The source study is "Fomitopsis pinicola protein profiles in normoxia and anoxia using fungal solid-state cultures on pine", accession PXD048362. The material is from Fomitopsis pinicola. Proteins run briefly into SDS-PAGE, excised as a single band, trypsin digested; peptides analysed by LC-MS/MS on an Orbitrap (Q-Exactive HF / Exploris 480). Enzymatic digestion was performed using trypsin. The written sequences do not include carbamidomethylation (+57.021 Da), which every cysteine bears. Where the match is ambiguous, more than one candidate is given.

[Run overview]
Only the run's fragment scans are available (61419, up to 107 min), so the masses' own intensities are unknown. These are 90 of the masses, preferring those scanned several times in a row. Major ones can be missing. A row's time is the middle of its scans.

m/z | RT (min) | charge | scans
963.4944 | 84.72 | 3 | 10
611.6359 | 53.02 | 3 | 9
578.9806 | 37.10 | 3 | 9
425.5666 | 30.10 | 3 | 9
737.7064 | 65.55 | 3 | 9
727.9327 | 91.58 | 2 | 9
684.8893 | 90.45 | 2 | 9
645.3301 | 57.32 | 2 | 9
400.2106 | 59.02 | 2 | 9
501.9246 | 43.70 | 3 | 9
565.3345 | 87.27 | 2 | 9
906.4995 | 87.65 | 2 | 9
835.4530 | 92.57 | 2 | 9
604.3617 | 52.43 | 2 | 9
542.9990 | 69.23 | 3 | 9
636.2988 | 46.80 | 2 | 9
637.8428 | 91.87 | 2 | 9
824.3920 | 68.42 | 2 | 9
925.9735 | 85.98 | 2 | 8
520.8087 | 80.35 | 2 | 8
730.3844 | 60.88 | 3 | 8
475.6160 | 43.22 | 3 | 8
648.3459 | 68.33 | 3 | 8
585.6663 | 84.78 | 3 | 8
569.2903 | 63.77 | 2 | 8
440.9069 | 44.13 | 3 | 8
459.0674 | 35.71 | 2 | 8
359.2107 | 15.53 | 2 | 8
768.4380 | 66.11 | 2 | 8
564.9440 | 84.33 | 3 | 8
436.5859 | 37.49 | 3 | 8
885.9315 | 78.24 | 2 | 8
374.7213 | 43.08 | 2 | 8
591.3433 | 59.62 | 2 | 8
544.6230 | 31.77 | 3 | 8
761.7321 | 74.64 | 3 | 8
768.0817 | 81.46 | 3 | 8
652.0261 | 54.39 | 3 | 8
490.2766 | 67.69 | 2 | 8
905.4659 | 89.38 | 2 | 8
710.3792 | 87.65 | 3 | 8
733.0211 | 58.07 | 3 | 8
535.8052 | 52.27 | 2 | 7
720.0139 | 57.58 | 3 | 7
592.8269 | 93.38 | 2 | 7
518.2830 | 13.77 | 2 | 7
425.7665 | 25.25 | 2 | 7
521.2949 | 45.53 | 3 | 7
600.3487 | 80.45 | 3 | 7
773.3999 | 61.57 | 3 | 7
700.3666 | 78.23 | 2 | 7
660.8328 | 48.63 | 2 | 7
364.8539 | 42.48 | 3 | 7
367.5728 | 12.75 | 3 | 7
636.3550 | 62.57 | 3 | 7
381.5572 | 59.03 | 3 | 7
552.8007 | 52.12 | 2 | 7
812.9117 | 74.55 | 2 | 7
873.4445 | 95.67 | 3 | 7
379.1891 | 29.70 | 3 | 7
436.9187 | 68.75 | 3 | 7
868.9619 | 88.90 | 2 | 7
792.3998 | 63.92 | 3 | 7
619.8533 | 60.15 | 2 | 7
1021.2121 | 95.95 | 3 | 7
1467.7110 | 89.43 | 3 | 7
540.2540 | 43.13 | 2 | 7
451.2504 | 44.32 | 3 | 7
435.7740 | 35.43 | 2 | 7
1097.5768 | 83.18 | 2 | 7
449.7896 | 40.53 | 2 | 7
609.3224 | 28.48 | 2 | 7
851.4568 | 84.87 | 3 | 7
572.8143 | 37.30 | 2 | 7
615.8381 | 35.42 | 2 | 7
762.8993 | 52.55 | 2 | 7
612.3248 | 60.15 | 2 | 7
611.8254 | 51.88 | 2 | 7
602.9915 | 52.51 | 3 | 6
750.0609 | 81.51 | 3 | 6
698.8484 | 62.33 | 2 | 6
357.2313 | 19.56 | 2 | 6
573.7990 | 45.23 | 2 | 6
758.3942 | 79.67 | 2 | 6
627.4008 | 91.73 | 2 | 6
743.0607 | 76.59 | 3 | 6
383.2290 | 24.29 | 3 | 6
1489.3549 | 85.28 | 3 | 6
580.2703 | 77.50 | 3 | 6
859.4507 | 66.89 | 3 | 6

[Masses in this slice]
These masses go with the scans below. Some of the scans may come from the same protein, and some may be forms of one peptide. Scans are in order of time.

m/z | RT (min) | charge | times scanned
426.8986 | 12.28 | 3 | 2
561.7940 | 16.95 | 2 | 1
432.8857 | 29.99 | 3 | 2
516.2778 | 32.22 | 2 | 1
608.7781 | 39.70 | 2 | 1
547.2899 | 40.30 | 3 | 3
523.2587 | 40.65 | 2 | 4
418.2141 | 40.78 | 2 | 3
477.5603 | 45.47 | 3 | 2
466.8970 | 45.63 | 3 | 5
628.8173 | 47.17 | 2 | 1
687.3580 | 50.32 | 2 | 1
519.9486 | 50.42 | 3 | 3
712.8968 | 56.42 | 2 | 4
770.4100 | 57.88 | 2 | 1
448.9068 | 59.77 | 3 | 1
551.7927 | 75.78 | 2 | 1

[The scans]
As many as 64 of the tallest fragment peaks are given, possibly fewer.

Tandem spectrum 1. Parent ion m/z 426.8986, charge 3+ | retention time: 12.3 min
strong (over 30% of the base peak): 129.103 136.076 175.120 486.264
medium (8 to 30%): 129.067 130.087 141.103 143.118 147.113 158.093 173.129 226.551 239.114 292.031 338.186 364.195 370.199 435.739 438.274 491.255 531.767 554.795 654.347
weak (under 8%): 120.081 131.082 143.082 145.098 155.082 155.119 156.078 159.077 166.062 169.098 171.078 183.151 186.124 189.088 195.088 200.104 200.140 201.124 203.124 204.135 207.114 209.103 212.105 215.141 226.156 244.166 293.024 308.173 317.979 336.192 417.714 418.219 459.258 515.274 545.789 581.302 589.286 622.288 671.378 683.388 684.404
Identified fragments: 175.120 (y1); 671.378 (y5); 336.192 (y5++); 435.739 (y7++); 486.264 (y8++); 554.795 (y9++); 370.199 (y9+++); 308.173 (b3); 158.093 (y1-NH3); 654.347 (y5-NH3); 545.789 (y9-H2O++); 143.118 (a2); 338.186 (VHT internal)
Proposed peptide: AVHTAQPGWRR
Confidence: confident

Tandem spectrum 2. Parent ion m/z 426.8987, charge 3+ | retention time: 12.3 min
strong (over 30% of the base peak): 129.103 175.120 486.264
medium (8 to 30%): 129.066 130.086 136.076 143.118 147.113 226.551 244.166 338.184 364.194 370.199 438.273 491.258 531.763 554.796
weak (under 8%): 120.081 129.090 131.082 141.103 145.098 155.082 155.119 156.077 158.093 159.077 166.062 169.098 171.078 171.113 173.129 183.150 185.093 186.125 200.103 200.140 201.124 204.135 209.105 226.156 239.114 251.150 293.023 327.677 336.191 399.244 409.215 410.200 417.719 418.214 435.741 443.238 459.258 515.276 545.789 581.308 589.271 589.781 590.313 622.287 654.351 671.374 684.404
The same precursor as scan 1 and at about the same time. The peaks in common include scan 1's y1, y5, y5++, y7++, y8++, y9++ and y9+++.
Identified fragments: 175.120 (y1); 671.374 (y5); 336.191 (y5++); 435.741 (y7++); 486.264 (y8++); 554.796 (y9++); 370.199 (y9+++); 171.113 (b2); 409.215 (b4); 158.093 (y1-NH3); 654.351 (y5-NH3); 327.677 (y5-NH3++); 545.789 (y9-H2O++); 590.313 (b6-H2O); 143.118 (a2); 338.184 (VHT internal)
Proposed peptide: AVHTAQPGWRR
Confidence: confident

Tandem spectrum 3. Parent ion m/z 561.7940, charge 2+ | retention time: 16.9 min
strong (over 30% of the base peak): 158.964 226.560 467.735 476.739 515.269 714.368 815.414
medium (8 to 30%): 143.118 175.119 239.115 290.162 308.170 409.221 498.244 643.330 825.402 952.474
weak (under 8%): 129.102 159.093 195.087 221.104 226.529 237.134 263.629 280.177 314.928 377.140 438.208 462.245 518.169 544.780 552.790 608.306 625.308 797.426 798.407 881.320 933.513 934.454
Relative to scan 1, the neutral mass is about 156.10 Da lighter. The peaks in common include scan 1's b3 and y1. Moved by the same mass, divided by the ion's charge: that scan's y5 to 515.269 (y4 here), y9++ to 476.739 (y8++ here).
Identified fragments: 175.119 (y1); 515.269 (y4); 643.330 (y5); 714.368 (y6); 815.414 (y7); 952.474 (y8); 476.739 (y8++); 308.170 (b3); 409.221 (b4); 608.306 (b6); 498.244 (y4-NH3); 934.454 (y8-H2O); 467.735 (y8-H2O++); 290.162 (b3-H2O); 462.245 (b5-H2O); 143.118 (a2); 280.177 (a3); 552.790 (parent-H2O++); 221.104 (HT-H2O internal); 237.134 (VH internal); 239.115 (HT internal); 438.208 (HTAQ internal); 159.093 (imm W)
Proposed peptide: AVHTAQPGWR
Confidence: confident

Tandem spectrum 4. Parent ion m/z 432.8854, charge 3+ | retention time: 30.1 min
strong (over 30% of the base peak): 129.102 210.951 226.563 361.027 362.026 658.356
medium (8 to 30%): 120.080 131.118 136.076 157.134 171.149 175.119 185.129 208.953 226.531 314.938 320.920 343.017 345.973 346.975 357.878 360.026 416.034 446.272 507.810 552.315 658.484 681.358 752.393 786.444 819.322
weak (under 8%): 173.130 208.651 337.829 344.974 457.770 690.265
Identified fragments: none made
Proposed peptide: unknown

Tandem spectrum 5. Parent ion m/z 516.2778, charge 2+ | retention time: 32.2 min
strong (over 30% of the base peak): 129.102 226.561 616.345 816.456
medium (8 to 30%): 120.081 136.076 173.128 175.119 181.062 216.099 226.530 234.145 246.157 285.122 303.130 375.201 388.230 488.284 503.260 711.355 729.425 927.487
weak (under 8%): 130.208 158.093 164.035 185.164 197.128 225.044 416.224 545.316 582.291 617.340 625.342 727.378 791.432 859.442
Identified fragments: 175.119 (y1); 246.157 (y2); 729.425 (y7); 816.456 (y8); 216.099 (b3); 303.130 (b4); 158.093 (y1-NH3); 416.224 (y4-H2O); 285.122 (b4-H2O)
Proposed peptide: AGSSPVVTSAR
Confidence: fairly confident

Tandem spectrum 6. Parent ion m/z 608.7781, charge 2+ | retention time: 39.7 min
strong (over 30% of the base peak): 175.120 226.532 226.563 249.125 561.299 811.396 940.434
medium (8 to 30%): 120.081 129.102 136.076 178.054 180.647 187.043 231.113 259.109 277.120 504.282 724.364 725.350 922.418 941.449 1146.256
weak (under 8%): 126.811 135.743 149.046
Identified fragments: 175.120 (y1); 504.282 (y4); 561.299 (y5); 724.364 (y6); 811.396 (y7); 940.434 (y8); 277.120 (b2); 922.418 (y8-H2O); 259.109 (b2-H2O); 249.125 (a2); 120.081 (imm F); 136.076 (imm Y)
Proposed peptide: EFESYGSIER
Confidence: confident

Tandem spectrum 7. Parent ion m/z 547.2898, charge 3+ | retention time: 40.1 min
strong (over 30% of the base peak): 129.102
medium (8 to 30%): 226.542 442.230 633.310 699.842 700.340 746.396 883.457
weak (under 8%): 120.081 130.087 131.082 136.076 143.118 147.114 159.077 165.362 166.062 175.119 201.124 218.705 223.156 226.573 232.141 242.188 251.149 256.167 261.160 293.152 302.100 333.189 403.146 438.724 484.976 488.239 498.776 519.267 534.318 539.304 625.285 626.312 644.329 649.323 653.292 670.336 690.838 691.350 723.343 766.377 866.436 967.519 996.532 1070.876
Identified fragments: 175.119 (y1); 232.141 (y2); 333.189 (y3); 519.267 (y4); 633.310 (y5); 746.396 (y6); 883.457 (y7); 442.230 (y7++); 996.532 (y8); 498.776 (y8++); 649.323 (y11++); 699.842 (y12++); 242.188 (b2); 644.329 (b6); 866.436 (y7-NH3); 690.838 (y12-H2O++); 626.312 (b6-H2O); 302.100 (GED internal); 403.146 (TGED internal); 700.340 (y12++ isotope)
Proposed peptide: LKTGEDIHINWTGR
Confidence: confident

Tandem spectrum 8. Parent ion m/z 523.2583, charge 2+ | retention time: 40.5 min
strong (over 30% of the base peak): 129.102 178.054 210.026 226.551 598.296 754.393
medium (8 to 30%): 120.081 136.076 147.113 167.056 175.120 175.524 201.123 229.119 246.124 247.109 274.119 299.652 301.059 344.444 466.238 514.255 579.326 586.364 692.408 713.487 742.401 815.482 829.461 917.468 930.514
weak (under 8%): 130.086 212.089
Identified fragments: none made
Proposed peptide: no confident match

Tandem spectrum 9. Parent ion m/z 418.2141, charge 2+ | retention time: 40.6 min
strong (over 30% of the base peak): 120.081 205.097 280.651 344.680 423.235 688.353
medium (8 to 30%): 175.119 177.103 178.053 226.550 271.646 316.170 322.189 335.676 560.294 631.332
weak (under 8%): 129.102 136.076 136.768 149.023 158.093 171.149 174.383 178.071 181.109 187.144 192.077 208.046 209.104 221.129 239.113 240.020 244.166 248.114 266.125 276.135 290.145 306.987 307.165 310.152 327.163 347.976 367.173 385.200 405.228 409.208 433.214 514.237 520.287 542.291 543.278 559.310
Identified fragments: 175.119 (y1); 322.189 (y2); 423.235 (y3); 560.294 (y4); 280.651 (y4++); 631.332 (y5); 316.170 (y5++); 688.353 (y6); 344.680 (y6++); 205.097 (b2); 276.135 (b3); 514.237 (b5); 158.093 (y1-NH3); 405.228 (y3-H2O); 271.646 (y4-H2O++); 307.165 (y5-H2O++); 335.676 (y6-H2O++); 177.103 (a2); 409.208 (parent-H2O++); 181.109 (AH-CO internal); 209.104 (AH internal); 239.113 (HT internal); 266.125 (GAH internal); 310.152 (AHT internal); 367.173 (GAHT internal); 120.081 (imm F)
Proposed peptide: FGAHTFR
Confidence: confident

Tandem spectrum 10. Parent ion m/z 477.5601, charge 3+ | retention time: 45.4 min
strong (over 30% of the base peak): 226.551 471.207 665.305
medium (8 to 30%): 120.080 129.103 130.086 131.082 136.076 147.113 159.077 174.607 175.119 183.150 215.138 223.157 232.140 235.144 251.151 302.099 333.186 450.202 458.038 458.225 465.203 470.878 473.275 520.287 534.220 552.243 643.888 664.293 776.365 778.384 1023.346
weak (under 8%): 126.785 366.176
Against scan 7, this peptide measures about 209.19 Da lighter. The peaks in common include that scan's y1, y2 and y3.
Identified fragments: 175.119 (y1); 232.140 (y2); 333.186 (y3); 665.305 (y5); 778.384 (y6); 458.225 (y7++); 159.077 (b2); 131.082 (a2); 302.099 (GED internal); 366.176 (DIH internal)
Proposed peptide: TGEDIHINW(diox)TGR
Confidence: fairly confident

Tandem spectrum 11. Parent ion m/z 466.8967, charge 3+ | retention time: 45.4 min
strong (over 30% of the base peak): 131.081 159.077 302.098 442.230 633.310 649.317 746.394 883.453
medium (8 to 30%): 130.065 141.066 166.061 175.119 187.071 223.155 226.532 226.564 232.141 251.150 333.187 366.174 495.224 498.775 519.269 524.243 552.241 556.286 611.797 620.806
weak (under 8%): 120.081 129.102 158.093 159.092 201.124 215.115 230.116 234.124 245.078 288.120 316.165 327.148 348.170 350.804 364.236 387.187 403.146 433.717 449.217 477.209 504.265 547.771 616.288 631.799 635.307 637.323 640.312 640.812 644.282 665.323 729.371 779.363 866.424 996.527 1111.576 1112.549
Compared with scan 10, this peptide measures about 31.99 Da lighter. Shared peaks include scan 10's b2, y1, y2 and y3. Moved by the same mass, divided by the ion's charge: that scan's y5 to 633.310, y6 to 746.394, y7++ to 442.230.
Identified fragments: 175.119 (y1); 232.141 (y2); 333.187 (y3); 519.269 (y4); 633.310 (y5); 746.394 (y6); 883.453 (y7); 442.230 (y7++); 498.775 (y8++); 556.286 (y9++); 620.806 (y10++); 649.317 (y11++); 159.077 (b2); 288.120 (b3); 403.146 (b4); 327.148 (b6++); 158.093 (y1-NH3); 215.115 (y2-NH3); 316.165 (y3-NH3); 616.288 (y5-NH3); 729.371 (y6-NH3); 866.424 (y7-NH3); 433.717 (y7-NH3++); 547.771 (y9-NH3++); 611.797 (y10-H2O++); 640.312 (y11-H2O++); 141.066 (b2-H2O); 131.081 (a2); 187.071 (GE internal); 223.155 (IH-CO internal); 245.078 (ED internal); 251.150 (IH internal); 302.098 (GED internal); 364.236 (IHI internal); 366.174 (DIH internal); 159.092 (imm W); 640.812 (y11-H2O++ isotope)
Proposed peptide: TGEDIHINWTGR
Confidence: confident

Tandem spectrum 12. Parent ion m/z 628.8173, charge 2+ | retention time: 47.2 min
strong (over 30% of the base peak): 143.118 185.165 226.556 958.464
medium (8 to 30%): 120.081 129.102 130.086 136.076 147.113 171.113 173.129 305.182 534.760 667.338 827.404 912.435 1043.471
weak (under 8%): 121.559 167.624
Identified fragments: 147.113 (y1); 305.182 (y3); 667.338 (y6); 958.464 (y9); 171.113 (b2); 129.102 (y1-H2O); 130.086 (y1-NH3); 534.760 (y10-H2O++); 143.118 (a2); 120.081 (imm F)
Proposed peptide: GLQGSFNTFSAK
Confidence: fairly confident

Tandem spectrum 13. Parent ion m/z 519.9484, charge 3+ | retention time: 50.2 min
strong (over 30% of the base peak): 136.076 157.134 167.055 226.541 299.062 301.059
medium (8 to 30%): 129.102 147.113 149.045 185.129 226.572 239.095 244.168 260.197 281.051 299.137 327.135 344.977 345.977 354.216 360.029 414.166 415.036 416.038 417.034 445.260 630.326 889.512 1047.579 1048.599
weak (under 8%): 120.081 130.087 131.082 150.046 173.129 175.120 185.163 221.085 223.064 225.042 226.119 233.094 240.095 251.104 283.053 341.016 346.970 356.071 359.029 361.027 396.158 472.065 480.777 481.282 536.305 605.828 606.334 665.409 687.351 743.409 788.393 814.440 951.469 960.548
Identified fragments: 147.113 (y1); 260.197 (y2); 536.305 (y4); 889.512 (y7); 445.260 (y7++); 960.548 (y8); 480.777 (y8++); 1047.579 (y9); 605.828 (y10++); 687.351 (y11++); 185.129 (b2); 129.102 (y1-H2O); 130.087 (y1-NH3); 157.134 (a2); 354.216 (PQK internal); 414.166 (YYS internal); 630.326 (PQKFE internal); 743.409 (PQKFEI internal); 120.081 (imm F); 136.076 (imm Y); 481.282 (y8++ isotope); 606.334 (y10++ isotope)
Proposed peptide: ALYYSAPQKFEIK
Confidence: confident

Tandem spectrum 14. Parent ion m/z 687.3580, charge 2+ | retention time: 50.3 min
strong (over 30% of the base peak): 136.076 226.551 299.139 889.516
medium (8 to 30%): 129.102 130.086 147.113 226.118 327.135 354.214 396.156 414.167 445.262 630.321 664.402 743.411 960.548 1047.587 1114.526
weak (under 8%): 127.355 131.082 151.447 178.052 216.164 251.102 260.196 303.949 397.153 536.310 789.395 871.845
Against scan 13, the neutral mass is about 184.12 Da lighter. Recurring here: scan 13's y1, y2, y4, y7, y7++, y8 and y9.
Identified fragments: 147.113 (y1); 260.196 (y2); 536.310 (y4); 664.402 (y5); 889.516 (y7); 445.262 (y7++); 960.548 (y8); 1047.587 (y9); 327.135 (b2); 414.167 (b3); 1114.526 (b9); 129.102 (y1-H2O); 130.086 (y1-NH3); 396.156 (b3-H2O); 299.139 (a2); 226.118 (PQ internal); 251.102 (YS internal); 354.214 (PQK internal); 630.321 (PQKFE internal); 743.411 (PQKFEI internal); 136.076 (imm Y)
Proposed peptide: YYSAPQKFEIK
Confidence: confident

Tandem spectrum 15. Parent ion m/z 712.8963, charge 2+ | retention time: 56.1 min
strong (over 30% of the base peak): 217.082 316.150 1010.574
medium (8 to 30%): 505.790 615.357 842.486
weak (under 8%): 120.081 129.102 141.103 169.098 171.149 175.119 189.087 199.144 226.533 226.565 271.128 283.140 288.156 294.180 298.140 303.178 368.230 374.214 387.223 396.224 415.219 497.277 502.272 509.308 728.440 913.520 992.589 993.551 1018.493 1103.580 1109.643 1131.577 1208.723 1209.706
Identified fragments: 175.119 (y1); 303.178 (y2); 374.214 (y3); 502.272 (y4); 615.357 (y5); 728.440 (y6); 842.486 (y7); 913.520 (y8); 1010.574 (y9); 505.790 (y9++); 1109.643 (y10); 217.082 (b2); 316.150 (b3); 415.219 (b4); 993.551 (y9-NH3); 497.277 (y9-NH3++); 298.140 (b3-H2O); 189.087 (a2); 288.156 (a3); 387.223 (a4); 141.103 (PA-CO internal); 169.098 (PA internal); 171.149 (VV-CO internal); 199.144 (VV internal); 283.140 (PAN internal); 396.224 (PANI internal); 509.308 (PANIL internal)
Proposed peptide: SEVVPANILQAQR
Confidence: confident

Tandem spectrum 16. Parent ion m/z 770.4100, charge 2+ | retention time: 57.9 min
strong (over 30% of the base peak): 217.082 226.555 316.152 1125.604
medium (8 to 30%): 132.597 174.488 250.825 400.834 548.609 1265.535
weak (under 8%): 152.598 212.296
Relative to scan 15, the neutral mass is about 115.03 Da heavier. Recurring here: that scan's b2 and b3. Shifted by that mass: scan 15's y9 to 1125.604 (y10 here).
Identified fragments: 1125.604 (y10); 217.082 (b2); 316.152 (b3)
Proposed peptide: SEVVPANILQAQRD
Confidence: tentative

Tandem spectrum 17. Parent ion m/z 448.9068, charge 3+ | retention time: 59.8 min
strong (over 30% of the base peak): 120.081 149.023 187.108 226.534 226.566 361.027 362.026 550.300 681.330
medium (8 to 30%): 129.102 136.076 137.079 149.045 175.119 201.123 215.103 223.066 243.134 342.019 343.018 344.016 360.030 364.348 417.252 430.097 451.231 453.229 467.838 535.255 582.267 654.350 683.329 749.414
Identified fragments: 175.119 (y1); 451.231 (y3); 550.300 (y4); 535.255 (b5); 120.081 (imm F); 136.076 (imm Y)
Proposed peptide: SRGYAFIVFER
Confidence: leaning

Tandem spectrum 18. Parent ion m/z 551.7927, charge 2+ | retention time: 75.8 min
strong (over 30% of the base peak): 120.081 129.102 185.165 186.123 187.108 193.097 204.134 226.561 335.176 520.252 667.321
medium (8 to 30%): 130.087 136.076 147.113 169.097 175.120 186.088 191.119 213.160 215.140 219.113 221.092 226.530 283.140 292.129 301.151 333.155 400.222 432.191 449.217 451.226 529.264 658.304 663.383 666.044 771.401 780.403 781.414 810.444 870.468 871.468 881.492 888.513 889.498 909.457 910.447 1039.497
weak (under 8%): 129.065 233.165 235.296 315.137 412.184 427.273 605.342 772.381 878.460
Identified fragments: 175.120 (y1); 451.226 (y3); 663.383 (y5); 810.444 (y6); 881.492 (y7); 221.092 (b2); 292.129 (b3); 780.403 (b7-H2O); 909.457 (b8-H2O); 193.097 (a2); 120.081 (imm F); 136.076 (imm Y)
Proposed peptide: GYAFIVFER at M+1
Confidence: leaning

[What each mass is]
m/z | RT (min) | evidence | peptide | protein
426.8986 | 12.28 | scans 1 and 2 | AVHTAQPGWRR | 6-phosphogluconate dehydrogenase, decarboxylating (S8G1G7)
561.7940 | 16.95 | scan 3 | AVHTAQPGWR | 6-phosphogluconate dehydrogenase, decarboxylating (S8G1G7)
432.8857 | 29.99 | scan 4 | not assigned | -
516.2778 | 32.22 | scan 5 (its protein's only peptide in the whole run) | AGSSPVVTSAR | Uncharacterized protein (S8EFV1) (rests on one peptide)
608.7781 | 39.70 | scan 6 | EFESYGSIER | RRM domain-containing protein (S8F3U4)
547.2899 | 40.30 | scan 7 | LKTGEDIHINWTGR | 6-phosphogluconate dehydrogenase, decarboxylating (S8G1G7)
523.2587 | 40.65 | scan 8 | not assigned | -
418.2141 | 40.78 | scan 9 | FGAHTFR | 6-phosphogluconate dehydrogenase, decarboxylating (S8G1G7)
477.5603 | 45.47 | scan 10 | TGEDIHINW(diox)TGR | 6-phosphogluconate dehydrogenase, decarboxylating (S8G1G7)
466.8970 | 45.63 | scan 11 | TGEDIHINWTGR | 6-phosphogluconate dehydrogenase, decarboxylating (S8G1G7)
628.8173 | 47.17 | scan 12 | GLQGSFNTFSAK | Transmembrane protein 135 N-terminal domain-containing protein (S8FRF3)
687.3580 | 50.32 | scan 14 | YYSAPQKFEIK | GroES-like protein (A0A165R9F4)
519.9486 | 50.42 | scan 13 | ALYYSAPQKFEIK | GroES-like protein (A0A165R9F4)
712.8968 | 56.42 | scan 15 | SEVVPANILQAQR | 6-phosphogluconate dehydrogenase, decarboxylating (S8G1G7)
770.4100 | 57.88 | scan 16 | SEVVPANILQAQRD (uncertain) | 6-phosphogluconate dehydrogenase, decarboxylating (S8G1G7), if the peptide is right
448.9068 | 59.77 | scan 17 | SRGYAFIVFER (uncertain) | RRM domain-containing protein (S8F3U4), if the peptide is right
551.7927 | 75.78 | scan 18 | GYAFIVFER at M+1 (uncertain) | RRM domain-containing protein (S8F3U4), if the peptide is right

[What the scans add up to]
- Scans 1, 2, 3, 7, 9, 10, 11 and 15: 6 peptides of 6-phosphogluconate dehydrogenase, decarboxylating (FOMPIDRAFT_1021897, S8G1G7, Fomitopsis schrenkii). These scans cover residues 399-409, 436-448, 451-457 and 467-480 of its 491 residues. Scan 16 may belong here too.
- Scans 13 and 14: 2 peptides of GroES-like protein (DAEQUDRAFT_708528, A0A165R9F4, Daedalea quercina). These scans cover residues 8-20 of its 344 residues.